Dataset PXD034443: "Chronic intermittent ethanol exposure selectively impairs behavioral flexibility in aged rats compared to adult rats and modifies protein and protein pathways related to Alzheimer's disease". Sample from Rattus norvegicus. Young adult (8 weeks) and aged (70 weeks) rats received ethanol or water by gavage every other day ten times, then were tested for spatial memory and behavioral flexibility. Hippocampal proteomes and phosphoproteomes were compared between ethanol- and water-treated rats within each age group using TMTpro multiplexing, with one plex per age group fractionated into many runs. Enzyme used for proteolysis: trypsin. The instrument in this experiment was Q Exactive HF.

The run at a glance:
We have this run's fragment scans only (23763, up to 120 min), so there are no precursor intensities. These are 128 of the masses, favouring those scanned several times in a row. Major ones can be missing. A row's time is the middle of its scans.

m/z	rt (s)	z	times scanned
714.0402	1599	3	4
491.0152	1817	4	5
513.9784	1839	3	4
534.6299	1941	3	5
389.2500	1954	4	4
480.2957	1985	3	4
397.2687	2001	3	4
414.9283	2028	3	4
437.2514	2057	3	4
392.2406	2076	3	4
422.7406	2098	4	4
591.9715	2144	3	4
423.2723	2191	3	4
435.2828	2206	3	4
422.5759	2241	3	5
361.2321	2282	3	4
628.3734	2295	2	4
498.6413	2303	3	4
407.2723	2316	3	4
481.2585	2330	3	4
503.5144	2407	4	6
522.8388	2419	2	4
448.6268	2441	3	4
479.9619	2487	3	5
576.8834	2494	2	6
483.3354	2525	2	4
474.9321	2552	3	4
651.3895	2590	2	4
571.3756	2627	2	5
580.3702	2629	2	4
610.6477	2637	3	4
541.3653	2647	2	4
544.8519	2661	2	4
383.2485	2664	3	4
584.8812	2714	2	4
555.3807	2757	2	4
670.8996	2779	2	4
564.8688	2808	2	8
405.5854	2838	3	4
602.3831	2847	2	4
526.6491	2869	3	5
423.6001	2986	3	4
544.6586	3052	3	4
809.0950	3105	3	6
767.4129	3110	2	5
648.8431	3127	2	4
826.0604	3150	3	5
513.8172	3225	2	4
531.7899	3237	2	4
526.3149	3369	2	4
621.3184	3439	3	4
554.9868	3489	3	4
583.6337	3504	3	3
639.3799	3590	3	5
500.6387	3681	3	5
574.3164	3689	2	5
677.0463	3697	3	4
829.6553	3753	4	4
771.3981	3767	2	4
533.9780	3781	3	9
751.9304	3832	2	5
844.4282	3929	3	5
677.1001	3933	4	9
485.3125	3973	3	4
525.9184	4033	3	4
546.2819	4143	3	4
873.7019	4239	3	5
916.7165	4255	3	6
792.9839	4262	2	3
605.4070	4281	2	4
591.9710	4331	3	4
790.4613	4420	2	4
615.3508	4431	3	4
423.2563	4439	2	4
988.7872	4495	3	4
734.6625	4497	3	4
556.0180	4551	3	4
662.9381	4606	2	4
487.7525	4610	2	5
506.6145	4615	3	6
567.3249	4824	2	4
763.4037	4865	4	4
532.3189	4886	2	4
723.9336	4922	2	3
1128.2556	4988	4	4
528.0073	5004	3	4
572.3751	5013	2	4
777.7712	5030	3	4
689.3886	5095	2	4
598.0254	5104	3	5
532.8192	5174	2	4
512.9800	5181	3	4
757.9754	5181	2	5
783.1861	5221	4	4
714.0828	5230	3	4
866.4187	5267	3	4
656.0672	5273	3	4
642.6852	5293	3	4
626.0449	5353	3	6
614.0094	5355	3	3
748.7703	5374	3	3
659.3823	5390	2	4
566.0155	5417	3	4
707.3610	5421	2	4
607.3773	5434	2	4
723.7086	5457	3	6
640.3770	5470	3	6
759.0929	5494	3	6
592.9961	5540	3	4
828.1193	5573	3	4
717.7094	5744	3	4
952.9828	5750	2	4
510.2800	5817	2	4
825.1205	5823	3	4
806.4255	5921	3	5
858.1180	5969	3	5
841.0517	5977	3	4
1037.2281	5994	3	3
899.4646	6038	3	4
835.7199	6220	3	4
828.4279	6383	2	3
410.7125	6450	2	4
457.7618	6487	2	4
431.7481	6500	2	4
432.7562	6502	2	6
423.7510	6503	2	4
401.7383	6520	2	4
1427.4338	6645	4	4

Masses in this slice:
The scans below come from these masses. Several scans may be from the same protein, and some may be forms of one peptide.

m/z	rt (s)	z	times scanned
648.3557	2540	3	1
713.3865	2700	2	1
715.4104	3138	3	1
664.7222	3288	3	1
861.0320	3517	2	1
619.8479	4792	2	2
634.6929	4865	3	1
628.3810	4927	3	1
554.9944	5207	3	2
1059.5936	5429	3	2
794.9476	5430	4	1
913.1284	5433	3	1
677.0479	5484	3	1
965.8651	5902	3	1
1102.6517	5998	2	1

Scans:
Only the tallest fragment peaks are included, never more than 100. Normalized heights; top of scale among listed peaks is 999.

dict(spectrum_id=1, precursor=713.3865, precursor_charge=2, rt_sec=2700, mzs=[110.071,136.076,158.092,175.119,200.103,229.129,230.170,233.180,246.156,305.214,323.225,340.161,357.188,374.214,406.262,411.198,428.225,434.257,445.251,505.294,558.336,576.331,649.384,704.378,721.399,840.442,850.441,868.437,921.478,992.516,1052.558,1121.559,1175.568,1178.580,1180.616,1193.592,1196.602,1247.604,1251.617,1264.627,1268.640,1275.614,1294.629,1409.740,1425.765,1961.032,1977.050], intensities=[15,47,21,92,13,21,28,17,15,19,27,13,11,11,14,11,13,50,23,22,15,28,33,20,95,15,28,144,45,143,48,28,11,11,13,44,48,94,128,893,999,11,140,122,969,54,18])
Top candidate: [TMTpro]-EAAEYIAQAR
Certainty: 99%
Source protein: Peroxisomal biogenesis factor 3 (Pex3, Q9JJK4)
Fragment matches: imm Y at 136.076 | y1-NH3 at 158.092 | y1 at 175.119 | y2-NH3 at 229.129 | y2 at 246.156 | cleaved tag at 305.214 | y3-NH3 at 357.188 | y3 at 374.214 | a1 at 406.262 | y4-NH3 at 428.225 | b1 at 434.257 | y4 at 445.251 | b2 at 505.294 | y5 at 558.336 | b3 at 576.331 | precursor-H2O++ at 704.378 | y6 at 721.399 | a5 at 840.442 | y7 at 850.441 | b5 at 868.437 | y8 at 921.478 | y9 at 992.516 | b7 at 1052.558 | b8 at 1180.616 | precursor at 1425.765

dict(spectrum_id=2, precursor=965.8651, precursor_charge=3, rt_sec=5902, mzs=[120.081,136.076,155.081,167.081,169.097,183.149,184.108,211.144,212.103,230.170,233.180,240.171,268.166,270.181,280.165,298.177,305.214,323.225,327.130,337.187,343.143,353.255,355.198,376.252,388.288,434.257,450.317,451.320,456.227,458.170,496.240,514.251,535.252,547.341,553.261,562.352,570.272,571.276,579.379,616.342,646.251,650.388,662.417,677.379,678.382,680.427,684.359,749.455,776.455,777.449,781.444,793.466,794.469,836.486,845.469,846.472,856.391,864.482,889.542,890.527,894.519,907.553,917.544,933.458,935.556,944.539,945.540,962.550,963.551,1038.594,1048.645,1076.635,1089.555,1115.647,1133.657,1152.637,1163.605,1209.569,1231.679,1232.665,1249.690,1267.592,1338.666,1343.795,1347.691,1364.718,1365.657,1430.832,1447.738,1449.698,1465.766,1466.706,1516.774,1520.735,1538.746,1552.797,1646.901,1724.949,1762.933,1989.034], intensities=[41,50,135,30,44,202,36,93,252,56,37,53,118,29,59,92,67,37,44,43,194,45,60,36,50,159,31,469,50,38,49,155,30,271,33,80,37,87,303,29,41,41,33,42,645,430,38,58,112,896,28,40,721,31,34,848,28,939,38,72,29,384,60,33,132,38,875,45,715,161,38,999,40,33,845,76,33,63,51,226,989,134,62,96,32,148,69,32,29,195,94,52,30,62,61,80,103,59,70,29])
Top candidate: [TMTpro]-ELMVSVLGPLSTDPNMLNTQK[TMTpro]
Certainty: 99%
Source protein: Dystonin (Dst, A0A8I5ZQD4)
Fragment matches: int GP at 155.081 | int PL-CO at 183.149 | int PN-CO at 184.108 | int PL at 211.144 | int PN at 212.103 | int LGP at 268.166 | int VLG at 270.181 | int PLS-H2O at 280.165 | int PLS at 298.177 | cleaved tag at 305.214 | int DPN at 327.130 | int PNM at 343.143 | int GPLS at 355.198 | b1 at 434.257 | y1 at 451.320 | int PNML at 456.227 | int DPNM at 458.170 | int PLSTD at 514.251 | b2 at 547.341 | y2-NH3 at 562.352 | int PNMLN at 570.272 | y2 at 579.379 | y8-H2O++ at 616.342 | a3 at 650.388 | y3-H2O at 662.417 | b3 at 678.382 | y3 at 680.427 | a4 at 749.455 | y4-H2O at 776.455 | b4 at 777.449 | y4 at 794.469 | a5 at 836.486 | b5-H2O at 846.472 | b5 at 864.482 | y5-H2O at 889.542 | y5-NH3 at 890.527 | y5 at 907.553 | a6 at 935.556 | b6-H2O at 945.540 | b6 at 963.551 | y6 at 1038.594 | a7 at 1048.645 | b7 at 1076.635 | b8-H2O at 1115.647 | b8 at 1133.657 | y7 at 1152.637 | y20++ at 1231.679 | y8-NH3 at 1232.665 | y8 at 1249.690 | b10 at 1343.795 | y9-NH3 at 1347.691 | y9 at 1364.718 | b11 at 1430.832 | y10 at 1465.766 | y11 at 1552.797 | b13 at 1646.901 | y13 at 1762.933 | b16 at 1989.034

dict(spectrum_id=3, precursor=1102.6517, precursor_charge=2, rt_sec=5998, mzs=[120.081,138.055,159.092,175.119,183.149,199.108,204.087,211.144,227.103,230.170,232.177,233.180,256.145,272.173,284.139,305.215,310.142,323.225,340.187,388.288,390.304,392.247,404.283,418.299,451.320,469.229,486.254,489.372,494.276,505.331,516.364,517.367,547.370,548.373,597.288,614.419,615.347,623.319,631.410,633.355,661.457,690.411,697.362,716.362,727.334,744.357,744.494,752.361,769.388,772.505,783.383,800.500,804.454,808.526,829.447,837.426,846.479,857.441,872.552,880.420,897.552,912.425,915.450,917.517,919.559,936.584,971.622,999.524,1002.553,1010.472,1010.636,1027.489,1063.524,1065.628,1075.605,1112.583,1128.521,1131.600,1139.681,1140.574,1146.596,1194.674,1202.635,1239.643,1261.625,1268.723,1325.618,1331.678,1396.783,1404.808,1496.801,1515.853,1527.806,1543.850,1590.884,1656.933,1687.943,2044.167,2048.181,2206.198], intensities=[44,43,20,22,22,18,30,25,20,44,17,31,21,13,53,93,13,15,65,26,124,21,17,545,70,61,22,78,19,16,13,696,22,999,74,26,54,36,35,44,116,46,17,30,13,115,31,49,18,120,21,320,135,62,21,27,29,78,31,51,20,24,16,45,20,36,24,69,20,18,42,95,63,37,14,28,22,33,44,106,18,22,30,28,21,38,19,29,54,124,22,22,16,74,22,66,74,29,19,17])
Top candidate: [TMTpro]-LVPWPLEEQFIPK[TMTpro]
Certainty: 99%
Source protein: WD repeat and SOCS box-containing protein 2 (Wsb2, A6J1N7)
Fragment matches: imm F at 120.081 | imm W at 159.092 | int PL-CO at 183.149 | int PL at 211.144 | int PW-CO at 256.145 | int PW at 284.139 | cleaved tag at 305.215 | int PLE at 340.187 | a1 at 390.304 | b1 at 418.299 | y1 at 451.320 | int PLEE at 469.229 | a2 at 489.372 | int PWPL at 494.276 | b2 at 517.367 | y2 at 548.373 | int PLEEQ at 597.288 | b3 at 614.419 | int PWPLE at 623.319 | y3 at 661.457 | int PLEEQF at 744.357 | int PWPLEE at 752.361 | a4 at 772.505 | b4 at 800.500 | y4 at 808.526 | b5 at 897.552 | y5-NH3 at 919.559 | y5 at 936.584 | b6 at 1010.636 | y6 at 1065.628 | b7 at 1139.681 | y7 at 1194.674 | b8 at 1268.723 | b9 at 1396.783 | y9 at 1404.808 | a10 at 1515.853 | b10 at 1543.850 | y10 at 1590.884 | b11 at 1656.933 | y11 at 1687.943

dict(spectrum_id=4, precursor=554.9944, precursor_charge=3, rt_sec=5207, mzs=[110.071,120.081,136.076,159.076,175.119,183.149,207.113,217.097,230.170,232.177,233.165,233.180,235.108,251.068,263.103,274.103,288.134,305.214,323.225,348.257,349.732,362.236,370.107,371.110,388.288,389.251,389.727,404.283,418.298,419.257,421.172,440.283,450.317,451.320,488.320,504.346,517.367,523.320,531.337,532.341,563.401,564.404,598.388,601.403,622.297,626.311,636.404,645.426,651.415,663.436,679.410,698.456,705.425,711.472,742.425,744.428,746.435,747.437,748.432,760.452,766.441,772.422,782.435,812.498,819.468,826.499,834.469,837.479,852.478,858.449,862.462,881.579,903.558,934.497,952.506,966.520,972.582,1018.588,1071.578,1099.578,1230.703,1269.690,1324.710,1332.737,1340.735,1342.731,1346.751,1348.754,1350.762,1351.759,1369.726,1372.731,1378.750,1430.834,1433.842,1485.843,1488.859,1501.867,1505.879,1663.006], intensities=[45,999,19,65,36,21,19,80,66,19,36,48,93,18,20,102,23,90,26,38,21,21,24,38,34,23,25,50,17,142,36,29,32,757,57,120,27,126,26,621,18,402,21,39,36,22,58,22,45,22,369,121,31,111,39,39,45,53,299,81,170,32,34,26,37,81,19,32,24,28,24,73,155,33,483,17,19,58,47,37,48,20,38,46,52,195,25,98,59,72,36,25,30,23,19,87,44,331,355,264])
Top candidate: [TMTpro]-GGIFSADFLK[TMTpro]
Certainty: 99%
Source protein: BCL2 interacting protein 3 (Bnip3, Q9ET45)
Fragment matches: imm F at 120.081 | int SA at 159.076 | int FS-CO at 207.113 | int FS-H2O at 217.097 | int FS at 235.108 | int DF at 263.103 | int SAD at 274.103 | cleaved tag at 305.214 | b1 at 362.236 | b2 at 419.257 | int FSAD at 421.172 | y1 at 451.320 | a3 at 504.346 | b3 at 532.341 | y2 at 564.404 | a4 at 651.415 | b4 at 679.410 | y3 at 711.472 | b5-H2O at 748.432 | b5 at 766.441 | b6-H2O at 819.468 | y4 at 826.499 | b6 at 837.479 | b7-H2O at 934.497 | b7 at 952.506 | a8 at 1071.578 | b8 at 1099.578

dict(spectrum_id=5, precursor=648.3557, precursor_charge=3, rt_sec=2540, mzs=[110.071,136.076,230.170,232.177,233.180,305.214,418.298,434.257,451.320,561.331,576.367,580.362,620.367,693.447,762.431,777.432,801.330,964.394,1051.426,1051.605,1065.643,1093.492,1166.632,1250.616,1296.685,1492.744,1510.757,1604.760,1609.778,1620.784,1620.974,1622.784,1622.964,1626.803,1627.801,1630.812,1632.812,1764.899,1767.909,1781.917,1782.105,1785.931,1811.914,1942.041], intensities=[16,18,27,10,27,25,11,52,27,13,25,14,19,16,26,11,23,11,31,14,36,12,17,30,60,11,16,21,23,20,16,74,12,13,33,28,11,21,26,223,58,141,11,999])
Top candidate: [TMTpro]-LTEEDRSDLEK[TMTpro]
Certainty: 90%
Source protein: Dystonin (Dst, A0A8I5ZQD4)
Fragment matches: cleaved tag at 305.214 | b1 at 418.298 | y1 at 451.320 | y2 at 580.362 | y3 at 693.447 | b4 at 777.432 | y6 at 1051.605 | y7 at 1166.632 | b8 at 1250.616 | b10 at 1492.744
Looks chimeric with: [TMTpro]-ASADLMSYC[Carbamidomethyl]EEHAR (3+, m/z 648.63): b5 at 762.431 | y6 at 801.330 | y7 at 964.394 | y8 at 1051.426

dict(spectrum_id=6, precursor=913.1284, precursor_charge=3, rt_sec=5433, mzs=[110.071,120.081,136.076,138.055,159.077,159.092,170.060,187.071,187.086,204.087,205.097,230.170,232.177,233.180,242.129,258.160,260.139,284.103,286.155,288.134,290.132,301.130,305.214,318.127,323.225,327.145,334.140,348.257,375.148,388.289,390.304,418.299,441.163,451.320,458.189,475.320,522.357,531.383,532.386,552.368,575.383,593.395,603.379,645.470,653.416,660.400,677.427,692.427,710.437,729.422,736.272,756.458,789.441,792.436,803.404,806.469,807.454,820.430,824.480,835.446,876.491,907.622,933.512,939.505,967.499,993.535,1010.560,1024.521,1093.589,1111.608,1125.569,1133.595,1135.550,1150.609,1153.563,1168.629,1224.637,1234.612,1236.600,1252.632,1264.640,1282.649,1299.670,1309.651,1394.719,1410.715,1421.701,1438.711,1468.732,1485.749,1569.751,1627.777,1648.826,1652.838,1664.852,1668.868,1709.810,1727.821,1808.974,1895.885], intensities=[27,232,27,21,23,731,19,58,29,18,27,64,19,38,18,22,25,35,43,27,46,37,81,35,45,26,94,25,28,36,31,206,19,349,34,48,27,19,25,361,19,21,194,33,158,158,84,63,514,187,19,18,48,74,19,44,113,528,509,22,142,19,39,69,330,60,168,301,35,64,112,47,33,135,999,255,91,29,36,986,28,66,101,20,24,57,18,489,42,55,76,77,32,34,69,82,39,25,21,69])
Top candidate: [TMTpro]-LGQGC[Carbamidomethyl]FGEVWMGTWNGTTK[TMTpro]
Certainty: 99%
Source protein: Tyrosine-protein kinase Yes (Yes1, F1LM93)
Fragment matches: imm F at 120.081 | int GT at 159.077 | imm W at 159.092 | int GE at 187.071 | int FG at 205.097 | int VW-CO at 258.160 | int TW-CO at 260.139 | int VW at 286.155 | int TW at 288.134 | int WM-CO at 290.132 | int WN at 301.130 | cleaved tag at 305.214 | int WM at 318.127 | int FGE at 334.140 | int WMG at 375.148 | a1 at 390.304 | b1 at 418.299 | y1 at 451.320 | b2 at 475.320 | y2 at 552.368 | a3 at 575.383 | b3 at 603.379 | y3 at 653.416 | b4 at 660.400 | y4-H2O at 692.427 | y4 at 710.437 | a5 at 792.436 | b5-NH3 at 803.404 | y5-H2O at 806.469 | y5-NH3 at 807.454 | b5 at 820.430 | y5 at 824.480 | a6 at 939.505 | b6 at 967.499 | y6-NH3 at 993.535 | y6 at 1010.560 | b7 at 1024.521 | y7-H2O at 1093.589 | y7 at 1111.608 | a8 at 1125.569 | b8-H2O at 1135.550 | y8-H2O at 1150.609 | b8 at 1153.563 | y8 at 1168.629 | a9 at 1224.637 | b9-H2O at 1234.612 | b9 at 1252.632 | y9-NH3 at 1282.649 | y9 at 1299.670 | a10 at 1410.715 | b10 at 1438.711 | y10-NH3 at 1468.732 | y10 at 1485.749 | b11 at 1569.751 | b13-H2O at 1709.810 | b13 at 1727.821 | b14-H2O at 1895.885

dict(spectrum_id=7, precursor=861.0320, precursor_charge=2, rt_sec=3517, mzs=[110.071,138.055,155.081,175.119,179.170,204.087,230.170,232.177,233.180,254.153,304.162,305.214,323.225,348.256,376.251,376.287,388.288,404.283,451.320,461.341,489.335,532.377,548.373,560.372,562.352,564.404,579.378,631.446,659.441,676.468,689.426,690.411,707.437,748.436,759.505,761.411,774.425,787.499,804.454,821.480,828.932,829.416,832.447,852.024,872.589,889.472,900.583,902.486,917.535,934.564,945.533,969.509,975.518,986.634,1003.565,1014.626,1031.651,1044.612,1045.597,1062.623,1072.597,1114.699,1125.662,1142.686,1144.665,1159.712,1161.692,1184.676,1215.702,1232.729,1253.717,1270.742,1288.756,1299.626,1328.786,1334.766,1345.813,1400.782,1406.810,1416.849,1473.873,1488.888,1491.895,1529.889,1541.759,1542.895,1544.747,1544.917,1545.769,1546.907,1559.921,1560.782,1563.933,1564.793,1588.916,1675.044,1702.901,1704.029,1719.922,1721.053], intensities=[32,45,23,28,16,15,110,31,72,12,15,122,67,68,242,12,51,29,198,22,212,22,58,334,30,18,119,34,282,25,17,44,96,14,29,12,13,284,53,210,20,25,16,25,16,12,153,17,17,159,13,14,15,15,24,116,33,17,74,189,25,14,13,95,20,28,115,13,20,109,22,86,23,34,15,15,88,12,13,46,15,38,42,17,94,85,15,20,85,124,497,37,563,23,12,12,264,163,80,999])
Top candidate: [TMTpro]-ALAVQLNQQK[TMTpro]
Certainty: 99%
Source protein: Dystonin (Dst, A0A8I5ZQD4)
Fragment matches: cleaved tag at 305.214 | a1 at 348.256 | b1 at 376.251 | y1 at 451.320 | a2 at 461.341 | b2 at 489.335 | a3 at 532.377 | b3 at 560.372 | y2-NH3 at 562.352 | y2 at 579.378 | a4 at 631.446 | b4 at 659.441 | y3-H2O at 689.426 | y3-NH3 at 690.411 | y3 at 707.437 | a5 at 759.505 | b5 at 787.499 | y4-NH3 at 804.454 | y4 at 821.480 | precursor-H2O++ at 852.024 | a6 at 872.589 | b6 at 900.583 | y5-NH3 at 917.535 | y5 at 934.564 | a7 at 986.634 | b7 at 1014.626 | y6-NH3 at 1045.597 | y6 at 1062.623 | b8-NH3 at 1125.662 | b8 at 1142.686 | y7-NH3 at 1144.665 | y7 at 1161.692 | y8-NH3 at 1215.702 | y8 at 1232.729 | b9-NH3 at 1253.717 | b9 at 1270.742 | y9-NH3 at 1328.786 | y9 at 1345.813 | precursor at 1721.053

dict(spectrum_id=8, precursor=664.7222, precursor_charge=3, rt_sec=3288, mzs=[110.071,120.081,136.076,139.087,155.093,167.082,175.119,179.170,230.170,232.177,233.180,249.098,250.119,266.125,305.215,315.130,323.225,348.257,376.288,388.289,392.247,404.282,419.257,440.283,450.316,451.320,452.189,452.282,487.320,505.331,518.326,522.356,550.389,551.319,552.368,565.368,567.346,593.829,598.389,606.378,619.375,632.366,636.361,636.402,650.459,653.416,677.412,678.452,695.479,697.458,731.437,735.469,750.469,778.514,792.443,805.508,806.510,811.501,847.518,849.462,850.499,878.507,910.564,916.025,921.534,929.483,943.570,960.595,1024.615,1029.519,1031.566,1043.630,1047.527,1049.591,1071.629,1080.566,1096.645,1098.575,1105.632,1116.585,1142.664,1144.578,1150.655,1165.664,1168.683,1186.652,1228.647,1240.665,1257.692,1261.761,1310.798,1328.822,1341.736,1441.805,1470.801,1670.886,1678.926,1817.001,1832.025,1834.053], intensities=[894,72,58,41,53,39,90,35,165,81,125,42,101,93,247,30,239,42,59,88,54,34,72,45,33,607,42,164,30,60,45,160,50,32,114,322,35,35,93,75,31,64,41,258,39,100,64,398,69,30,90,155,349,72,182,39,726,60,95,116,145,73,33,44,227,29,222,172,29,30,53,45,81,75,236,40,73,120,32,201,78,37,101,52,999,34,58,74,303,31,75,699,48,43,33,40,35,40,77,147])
Top candidate: [TMTpro]-FLLQHQADVNAK[TMTpro]
Certainty: 99%
Source protein: Ankyrin 1 (Ank1, A0A8I5ZJ94)
Fragment matches: imm H at 110.071 | imm F at 120.081 | int QH at 266.125 | cleaved tag at 305.215 | int QAD at 315.130 | y1 at 451.320 | int HQAD at 452.189 | b1 at 452.282 | y2-NH3 at 505.331 | y2 at 522.356 | b2 at 565.368 | y8++ at 593.829 | y3-NH3 at 619.375 | y3 at 636.402 | a3 at 650.459 | b3 at 678.452 | y4 at 735.469 | a4 at 778.514 | b4 at 806.510 | y5 at 850.499 | y6 at 921.534 | b5 at 943.570 | a6 at 1043.630 | y7 at 1049.591 | b6 at 1071.629 | b7 at 1142.664 | y8 at 1186.652 | b8-NH3 at 1240.665 | b8 at 1257.692 | b10 at 1470.801

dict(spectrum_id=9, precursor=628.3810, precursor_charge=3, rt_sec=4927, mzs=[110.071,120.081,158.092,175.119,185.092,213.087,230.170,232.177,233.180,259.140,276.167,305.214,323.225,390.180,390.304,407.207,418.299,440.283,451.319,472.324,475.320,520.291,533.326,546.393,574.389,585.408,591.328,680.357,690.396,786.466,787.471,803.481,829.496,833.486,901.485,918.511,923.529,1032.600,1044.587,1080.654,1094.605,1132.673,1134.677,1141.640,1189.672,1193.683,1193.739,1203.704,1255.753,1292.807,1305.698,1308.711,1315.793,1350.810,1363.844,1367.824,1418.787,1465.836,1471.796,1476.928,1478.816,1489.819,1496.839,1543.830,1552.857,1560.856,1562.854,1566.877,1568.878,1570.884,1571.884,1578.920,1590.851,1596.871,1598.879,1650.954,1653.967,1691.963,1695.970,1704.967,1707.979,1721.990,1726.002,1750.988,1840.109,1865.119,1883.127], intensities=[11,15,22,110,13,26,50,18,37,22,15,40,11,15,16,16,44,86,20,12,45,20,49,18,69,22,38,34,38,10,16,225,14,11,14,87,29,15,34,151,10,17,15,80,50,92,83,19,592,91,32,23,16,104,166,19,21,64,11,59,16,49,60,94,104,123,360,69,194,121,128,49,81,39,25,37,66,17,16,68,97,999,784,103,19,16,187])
Top candidate: [TMTpro]-LDK[TMTpro]DIVALMTR
Certainty: 99%
Source protein: DNA topoisomerase 2 (Top2b, A0A8I5Y7L4)
Fragment matches: y1-NH3 at 158.092 | y1 at 175.119 | y2-NH3 at 259.140 | y2 at 276.167 | cleaved tag at 305.214 | y3-NH3 at 390.180 | a1 at 390.304 | y3 at 407.207 | b1 at 418.299 | y4 at 520.291 | b2 at 533.326 | y5 at 591.328 | y6 at 690.396 | y7 at 803.481 | y8-NH3 at 901.485 | y8 at 918.511 | b4 at 1080.654 | b5 at 1193.739 | b6 at 1292.807 | y9 at 1350.810 | b7 at 1363.844 | y10 at 1465.836 | b8 at 1476.928 | precursor at 1883.127

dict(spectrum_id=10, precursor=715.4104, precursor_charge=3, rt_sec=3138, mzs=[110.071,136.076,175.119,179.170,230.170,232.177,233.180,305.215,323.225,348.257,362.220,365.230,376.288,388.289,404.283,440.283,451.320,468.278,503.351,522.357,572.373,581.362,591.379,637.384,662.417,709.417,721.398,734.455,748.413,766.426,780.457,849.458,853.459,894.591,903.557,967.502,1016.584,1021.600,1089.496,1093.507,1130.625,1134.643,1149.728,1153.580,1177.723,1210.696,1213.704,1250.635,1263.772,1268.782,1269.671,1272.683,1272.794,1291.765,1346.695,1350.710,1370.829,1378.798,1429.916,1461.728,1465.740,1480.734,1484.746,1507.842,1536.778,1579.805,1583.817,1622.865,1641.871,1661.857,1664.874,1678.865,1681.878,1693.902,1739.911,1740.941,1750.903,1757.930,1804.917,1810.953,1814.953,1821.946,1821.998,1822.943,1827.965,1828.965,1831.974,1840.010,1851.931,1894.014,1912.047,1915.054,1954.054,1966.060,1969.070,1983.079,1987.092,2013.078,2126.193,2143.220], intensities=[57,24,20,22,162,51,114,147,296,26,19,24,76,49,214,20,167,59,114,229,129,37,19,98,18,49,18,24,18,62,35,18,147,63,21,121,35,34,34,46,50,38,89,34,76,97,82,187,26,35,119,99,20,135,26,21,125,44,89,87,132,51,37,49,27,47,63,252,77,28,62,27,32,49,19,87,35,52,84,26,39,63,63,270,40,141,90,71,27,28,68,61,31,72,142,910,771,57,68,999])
Top candidate: [TMTpro]-VVAEEEQLRLEAK[TMTpro], carrying a sodium ion in place of a proton (+21.982 Da) at an undetermined site
Certainty: 90%
Source protein: Ryanodine receptor 1 (Ryr1, F1LMY4)
Fragment matches: cleaved tag at 305.215 | a1 at 376.288 | b1 at 404.283 | y1 at 451.320 | b2 at 503.351 | y2 at 522.357 | y7++ at 581.362 | y9++ at 721.398 | y5-NH3 at 903.557 | b11 at 1622.865 | y11 at 1641.871 | b12 at 1693.902 | y12 at 1740.941

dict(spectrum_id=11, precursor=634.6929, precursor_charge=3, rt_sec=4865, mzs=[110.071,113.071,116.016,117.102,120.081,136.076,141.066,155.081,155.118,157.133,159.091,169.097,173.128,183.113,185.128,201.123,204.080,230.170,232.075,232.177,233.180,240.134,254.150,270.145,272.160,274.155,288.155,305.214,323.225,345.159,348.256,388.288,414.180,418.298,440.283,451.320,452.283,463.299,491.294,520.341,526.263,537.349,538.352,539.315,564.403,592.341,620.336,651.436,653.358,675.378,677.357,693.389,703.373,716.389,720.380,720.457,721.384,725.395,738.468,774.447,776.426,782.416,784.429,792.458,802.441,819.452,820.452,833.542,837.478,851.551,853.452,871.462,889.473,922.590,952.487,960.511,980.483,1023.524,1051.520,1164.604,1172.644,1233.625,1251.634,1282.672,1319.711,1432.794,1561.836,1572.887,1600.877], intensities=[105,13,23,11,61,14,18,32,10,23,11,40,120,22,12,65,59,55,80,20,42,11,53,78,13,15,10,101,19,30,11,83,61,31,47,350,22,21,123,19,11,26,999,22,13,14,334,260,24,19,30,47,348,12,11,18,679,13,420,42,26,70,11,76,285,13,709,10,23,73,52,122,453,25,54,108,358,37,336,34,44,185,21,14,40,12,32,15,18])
Top candidate: [TMTpro]-WETVC[Carbamidomethyl]ALSISK[TMTpro]
Certainty: 99%
Source protein: Dystonin (Dst, A0A8I5ZQD4)
Fragment matches: int AL-CO at 157.133 | imm W at 159.091 | int TV-CO at 173.128 | int TV-H2O at 183.113 | int AL at 185.128 | int TV at 201.123 | int C[Carbamidomethyl]A-CO at 204.080 | int C[Carbamidomethyl]A at 232.075 | int ALS-H2O at 254.150 | int SIS-H2O at 270.145 | int ALS at 272.160 | int SIS at 288.155 | cleaved tag at 305.214 | int C[Carbamidomethyl]AL at 345.159 | y1 at 451.320 | a1 at 463.299 | b1 at 491.294 | y2-H2O at 520.341 | y2 at 538.352 | a2 at 592.341 | b2 at 620.336 | y3 at 651.436 | a3 at 693.389 | b3-H2O at 703.373 | y4-H2O at 720.457 | b3 at 721.384 | y4 at 738.468 | a4 at 792.458 | b4-H2O at 802.441 | b4 at 820.452 | y5-H2O at 833.542 | y5 at 851.551 | y6 at 922.590 | a5 at 952.487 | b5 at 980.483 | a6 at 1023.524 | b6 at 1051.520 | b7 at 1164.604 | b8-H2O at 1233.625 | b8 at 1251.634

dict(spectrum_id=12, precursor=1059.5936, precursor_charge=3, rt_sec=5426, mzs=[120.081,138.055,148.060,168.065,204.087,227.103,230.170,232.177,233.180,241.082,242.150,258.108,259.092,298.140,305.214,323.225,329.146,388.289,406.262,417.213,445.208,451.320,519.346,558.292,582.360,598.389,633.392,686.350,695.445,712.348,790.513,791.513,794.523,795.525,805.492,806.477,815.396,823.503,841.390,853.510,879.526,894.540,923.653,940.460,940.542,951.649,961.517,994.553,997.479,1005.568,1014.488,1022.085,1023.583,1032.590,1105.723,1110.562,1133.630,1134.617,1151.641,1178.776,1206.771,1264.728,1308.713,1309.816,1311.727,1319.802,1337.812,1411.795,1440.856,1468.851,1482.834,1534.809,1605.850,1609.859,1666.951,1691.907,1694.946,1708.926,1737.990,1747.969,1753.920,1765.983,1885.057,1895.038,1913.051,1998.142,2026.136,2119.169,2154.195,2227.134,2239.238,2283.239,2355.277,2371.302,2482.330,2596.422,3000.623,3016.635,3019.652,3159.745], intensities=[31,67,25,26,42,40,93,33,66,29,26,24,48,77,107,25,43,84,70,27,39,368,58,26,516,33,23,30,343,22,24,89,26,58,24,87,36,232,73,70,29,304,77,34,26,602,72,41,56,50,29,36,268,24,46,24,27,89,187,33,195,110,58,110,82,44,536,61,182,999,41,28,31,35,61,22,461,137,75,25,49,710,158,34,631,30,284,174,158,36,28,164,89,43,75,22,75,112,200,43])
Top candidate: [TMTpro]-TLK[TMTpro]PGTMMPEAFLQEAQIMK[TMTpro]
Certainty: 99%
Source protein: Tyrosine-protein kinase Yes (Yes1, F1LM93)
Fragment matches: imm F at 120.081 | int PE at 227.103 | int LQ at 242.150 | int QE at 258.108 | int PEA at 298.140 | cleaved tag at 305.214 | int QEA at 329.146 | b1 at 406.262 | int PEAF at 445.208 | y1 at 451.320 | b2 at 519.346 | int PEAFL at 558.292 | y2 at 582.360 | int PEAFLQ at 686.350 | y3 at 695.445 | y4-H2O at 805.492 | y4-NH3 at 806.477 | y4 at 823.503 | y5 at 894.540 | a3 at 923.653 | b3 at 951.649 | y6-H2O at 1005.568 | y6 at 1023.583 | b5 at 1105.723 | y7-H2O at 1133.630 | y7-NH3 at 1134.617 | y7 at 1151.641 | a6 at 1178.776 | b6 at 1206.771 | y8 at 1264.728 | a7 at 1309.816 | b7-H2O at 1319.802 | b7 at 1337.812 | y9 at 1411.795 | a8 at 1440.856 | b8 at 1468.851 | y10 at 1482.834 | a10 at 1666.951 | y12-NH3 at 1691.907 | b10 at 1694.946 | y12 at 1708.926 | a11 at 1737.990 | b11-H2O at 1747.969 | b11 at 1765.983 | a12 at 1885.057 | b12-H2O at 1895.038 | b12 at 1913.051 | a13 at 1998.142 | b13 at 2026.136 | b14 at 2154.195 | b15 at 2283.239 | b17 at 2482.330

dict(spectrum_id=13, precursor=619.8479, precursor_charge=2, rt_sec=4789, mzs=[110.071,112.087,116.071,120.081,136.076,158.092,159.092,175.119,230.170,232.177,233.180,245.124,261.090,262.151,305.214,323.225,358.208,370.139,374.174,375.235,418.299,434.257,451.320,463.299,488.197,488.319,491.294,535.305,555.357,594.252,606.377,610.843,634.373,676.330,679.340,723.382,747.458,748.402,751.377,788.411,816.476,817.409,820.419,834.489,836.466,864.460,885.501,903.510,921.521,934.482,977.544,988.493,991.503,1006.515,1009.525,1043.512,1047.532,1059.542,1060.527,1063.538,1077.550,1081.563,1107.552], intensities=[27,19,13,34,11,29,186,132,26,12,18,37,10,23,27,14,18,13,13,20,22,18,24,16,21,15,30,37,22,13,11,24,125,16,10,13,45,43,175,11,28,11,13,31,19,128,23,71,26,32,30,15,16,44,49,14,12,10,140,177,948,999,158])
Top candidate: [TMTpro]-WEMLLSR
Certainty: 95%
Source protein: Dystonin (Dst, A0A8I5ZQD4)
Fragment matches: imm R-NH3 at 112.087 | y1-NH3 at 158.092 | imm W at 159.092 | y1 at 175.119 | y2-NH3 at 245.124 | y2 at 262.151 | cleaved tag at 305.214 | y3-NH3 at 358.208 | int EML at 374.174 | y3 at 375.235 | a1 at 463.299 | y4 at 488.319 | b1 at 491.294 | precursor-H2O++ at 610.843 | a3 at 723.382 | y6 at 748.402 | b3 at 751.377 | a4 at 836.466 | b4 at 864.460 | b5 at 977.544

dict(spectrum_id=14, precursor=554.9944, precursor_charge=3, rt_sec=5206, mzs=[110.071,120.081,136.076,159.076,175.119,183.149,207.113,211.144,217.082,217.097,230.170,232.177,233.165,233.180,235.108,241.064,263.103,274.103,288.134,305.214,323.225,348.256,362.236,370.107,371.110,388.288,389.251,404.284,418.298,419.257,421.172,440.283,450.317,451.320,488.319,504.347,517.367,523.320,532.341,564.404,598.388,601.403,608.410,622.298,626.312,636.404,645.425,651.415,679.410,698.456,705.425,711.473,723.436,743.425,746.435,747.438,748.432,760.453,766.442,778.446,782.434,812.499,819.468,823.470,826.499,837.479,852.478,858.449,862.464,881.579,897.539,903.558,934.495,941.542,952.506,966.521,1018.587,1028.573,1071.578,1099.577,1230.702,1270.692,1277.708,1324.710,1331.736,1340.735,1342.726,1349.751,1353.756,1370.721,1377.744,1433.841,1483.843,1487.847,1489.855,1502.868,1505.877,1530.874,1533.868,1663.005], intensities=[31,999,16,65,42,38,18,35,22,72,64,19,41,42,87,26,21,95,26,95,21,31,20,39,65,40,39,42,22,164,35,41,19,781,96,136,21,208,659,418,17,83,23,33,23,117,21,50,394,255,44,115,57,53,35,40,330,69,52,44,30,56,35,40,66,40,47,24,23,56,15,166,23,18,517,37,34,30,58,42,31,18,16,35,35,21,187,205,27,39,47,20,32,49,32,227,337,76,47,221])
The same precursor as scan 4 and at about the same time. Recurring here: scan 4's b5, b6, b7, b8, y1, y2, y3 and y4.
Top candidate: [TMTpro]-GGIFSADFLK[TMTpro]
Certainty: 99%
Source protein: BCL2 interacting protein 3 (Bnip3, Q9ET45)
Fragment matches: imm F at 120.081 | int SA at 159.076 | int FS-CO at 207.113 | int FS-H2O at 217.097 | int FS at 235.108 | int DF at 263.103 | int SAD at 274.103 | cleaved tag at 305.214 | b1 at 362.236 | b2 at 419.257 | int FSAD at 421.172 | y1 at 451.320 | a3 at 504.347 | b3 at 532.341 | y2 at 564.404 | a4 at 651.415 | b4 at 679.410 | y3 at 711.473 | b5-H2O at 748.432 | b5 at 766.442 | b6-H2O at 819.468 | y4 at 826.499 | b6 at 837.479 | y5 at 897.539 | b7-H2O at 934.495 | b7 at 952.506 | a8 at 1071.578 | b8 at 1099.577

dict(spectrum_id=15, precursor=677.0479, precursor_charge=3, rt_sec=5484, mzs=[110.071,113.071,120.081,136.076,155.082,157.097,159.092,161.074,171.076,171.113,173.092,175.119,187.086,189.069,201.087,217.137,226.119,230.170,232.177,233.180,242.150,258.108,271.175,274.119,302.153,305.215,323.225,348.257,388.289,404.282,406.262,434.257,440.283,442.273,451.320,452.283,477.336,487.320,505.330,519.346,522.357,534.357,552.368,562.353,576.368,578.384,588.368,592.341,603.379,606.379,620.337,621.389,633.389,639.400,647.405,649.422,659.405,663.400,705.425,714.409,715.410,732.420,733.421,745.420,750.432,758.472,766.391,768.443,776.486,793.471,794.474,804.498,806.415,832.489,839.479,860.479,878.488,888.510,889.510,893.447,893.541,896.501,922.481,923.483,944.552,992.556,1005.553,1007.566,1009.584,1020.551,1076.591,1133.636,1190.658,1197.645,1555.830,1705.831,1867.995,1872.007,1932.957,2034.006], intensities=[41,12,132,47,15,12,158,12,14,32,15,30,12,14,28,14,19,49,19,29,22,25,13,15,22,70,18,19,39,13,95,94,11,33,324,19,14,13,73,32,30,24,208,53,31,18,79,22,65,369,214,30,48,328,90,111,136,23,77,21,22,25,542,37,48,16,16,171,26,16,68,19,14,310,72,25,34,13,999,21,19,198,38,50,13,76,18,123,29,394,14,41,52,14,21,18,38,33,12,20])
Top candidate: [TMTpro]-EWLVGMLGAESTK[TMTpro]
Certainty: 99%
Source protein: DNA topoisomerase 2 (Top2b, A0A8I5Y7L4)
Fragment matches: int VG at 157.097 | imm W at 159.092 | int GM-CO at 161.074 | int LG at 171.113 | int AE-CO at 173.092 | int GM at 189.069 | int AE at 201.087 | int LGA at 242.150 | int GAE at 258.108 | int GML at 302.153 | cleaved tag at 305.215 | a1 at 406.262 | b1 at 434.257 | y1 at 451.320 | y2-H2O at 534.357 | y2 at 552.368 | a2 at 592.341 | b2 at 620.337 | y3-H2O at 621.389 | y3 at 639.400 | a3 at 705.425 | b3-H2O at 715.410 | b3 at 733.421 | y4-H2O at 750.432 | y4 at 768.443 | a4 at 804.498 | b4 at 832.489 | y5 at 839.479 | y6-H2O at 878.488 | b5 at 889.510 | y6 at 896.501 | y7-NH3 at 992.556 | y7 at 1009.584 | b6 at 1020.551 | b7 at 1133.636 | b8 at 1190.658 | y9 at 1197.645

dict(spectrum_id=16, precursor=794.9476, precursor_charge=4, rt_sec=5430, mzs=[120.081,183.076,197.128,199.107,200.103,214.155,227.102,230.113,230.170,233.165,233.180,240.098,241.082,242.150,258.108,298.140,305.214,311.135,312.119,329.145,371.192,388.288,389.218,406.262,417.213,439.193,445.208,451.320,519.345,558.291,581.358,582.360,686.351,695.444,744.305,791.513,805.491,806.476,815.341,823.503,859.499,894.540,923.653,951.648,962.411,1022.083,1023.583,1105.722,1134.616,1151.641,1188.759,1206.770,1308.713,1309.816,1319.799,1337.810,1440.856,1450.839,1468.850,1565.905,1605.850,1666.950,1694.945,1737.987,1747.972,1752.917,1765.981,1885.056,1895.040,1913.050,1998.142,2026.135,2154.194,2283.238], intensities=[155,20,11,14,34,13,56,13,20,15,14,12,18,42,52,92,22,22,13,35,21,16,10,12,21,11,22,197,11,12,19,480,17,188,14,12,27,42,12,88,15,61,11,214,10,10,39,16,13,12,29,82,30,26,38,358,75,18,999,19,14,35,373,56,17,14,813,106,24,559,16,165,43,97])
The same neutral mass as scan 12, at another charge and at about the same time. The peaks in common include scan 12's b15, y1, y2, y3, y4, y5, y6 and y7.
Top candidate: [TMTpro]-TLK[TMTpro]PGTMMPEAFLQEAQIMK[TMTpro]
Certainty: 99%
Source protein: Tyrosine-protein kinase Yes (Yes1, F1LM93)
Fragment matches: imm F at 120.081 | int PE-CO at 199.107 | int AQ at 200.103 | int LQ-CO at 214.155 | int PE at 227.102 | int QE-CO at 230.113 | int QE-H2O at 240.098 | int LQ at 242.150 | int QE at 258.108 | int PEA at 298.140 | cleaved tag at 305.214 | int QEA-H2O at 311.135 | int QEA at 329.145 | int LQE at 371.192 | int FLQ at 389.218 | b1 at 406.262 | int PEAF at 445.208 | y1 at 451.320 | b2 at 519.345 | int PEAFL at 558.291 | y2 at 582.360 | int PEAFLQ at 686.351 | y3 at 695.444 | y4-H2O at 805.491 | y4-NH3 at 806.476 | y4 at 823.503 | y5 at 894.540 | a3 at 923.653 | b3 at 951.648 | y6 at 1023.583 | b5 at 1105.722 | y7-NH3 at 1134.616 | y7 at 1151.641 | b6-H2O at 1188.759 | b6 at 1206.770 | a7 at 1309.816 | b7-H2O at 1319.799 | b7 at 1337.810 | a8 at 1440.856 | b8-H2O at 1450.839 | b8 at 1468.850 | b9 at 1565.905 | a10 at 1666.950 | b10 at 1694.945 | a11 at 1737.987 | b11-H2O at 1747.972 | b11 at 1765.981 | a12 at 1885.056 | b12-H2O at 1895.040 | b12 at 1913.050 | a13 at 1998.142 | b13 at 2026.135 | b14 at 2154.194 | b15 at 2283.238

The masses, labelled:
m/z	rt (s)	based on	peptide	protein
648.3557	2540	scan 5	[TMTpro]-LTEEDRSDLEK[TMTpro]	Dst
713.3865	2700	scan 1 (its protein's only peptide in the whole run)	[TMTpro]-EAAEYIAQAR	Pex3 (rests on one peptide)
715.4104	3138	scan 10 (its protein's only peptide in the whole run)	[TMTpro]-VVAEEEQLRLEAK[TMTpro] + a sodium ion in place of a proton (+21.982 Da) (site open)	Ryr1 (rests on one peptide)
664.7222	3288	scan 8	[TMTpro]-FLLQHQADVNAK[TMTpro]	Ank1
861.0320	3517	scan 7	[TMTpro]-ALAVQLNQQK[TMTpro]	Dst
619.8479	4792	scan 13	[TMTpro]-WEMLLSR	Dst
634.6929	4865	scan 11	[TMTpro]-WETVC[Carbamidomethyl]ALSISK[TMTpro]	Dst
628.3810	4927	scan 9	[TMTpro]-LDK[TMTpro]DIVALMTR	Top2b
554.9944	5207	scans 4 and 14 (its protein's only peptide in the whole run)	[TMTpro]-GGIFSADFLK[TMTpro]	Bnip3 (rests on one peptide)
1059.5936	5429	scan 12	[TMTpro]-TLK[TMTpro]PGTMMPEAFLQEAQIMK[TMTpro]	Yes1
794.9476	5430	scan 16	[TMTpro]-TLK[TMTpro]PGTMMPEAFLQEAQIMK[TMTpro]	Yes1
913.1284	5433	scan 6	[TMTpro]-LGQGC[Carbamidomethyl]FGEVWMGTWNGTTK[TMTpro]	Yes1
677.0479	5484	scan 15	[TMTpro]-EWLVGMLGAESTK[TMTpro]	Top2b
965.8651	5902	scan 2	[TMTpro]-ELMVSVLGPLSTDPNMLNTQK[TMTpro]	Dst
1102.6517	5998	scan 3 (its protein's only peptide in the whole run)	[TMTpro]-LVPWPLEEQFIPK[TMTpro]	Wsb2 (rests on one peptide)

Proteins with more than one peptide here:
- Scans 2, 5, 7, 11 and 13: 5 peptides of Dystonin (Dst, A0A8I5ZQD4). These scans cover residues 1503-1512, 1683-1693, 4738-4758, 5575-5581 and 6996-7006 of its 7701 residues.
- Scans 6, 12 and 16: 2 peptides of Tyrosine-protein kinase Yes (Yes1, F1LM93). These scans cover residues 281-299 and 304-323 of its 541 residues.
- Scans 9 and 15: 2 peptides of DNA topoisomerase 2 (Top2b, A0A8I5Y7L4). These scans cover residues 240-250 and 1044-1056 of its 1614 residues.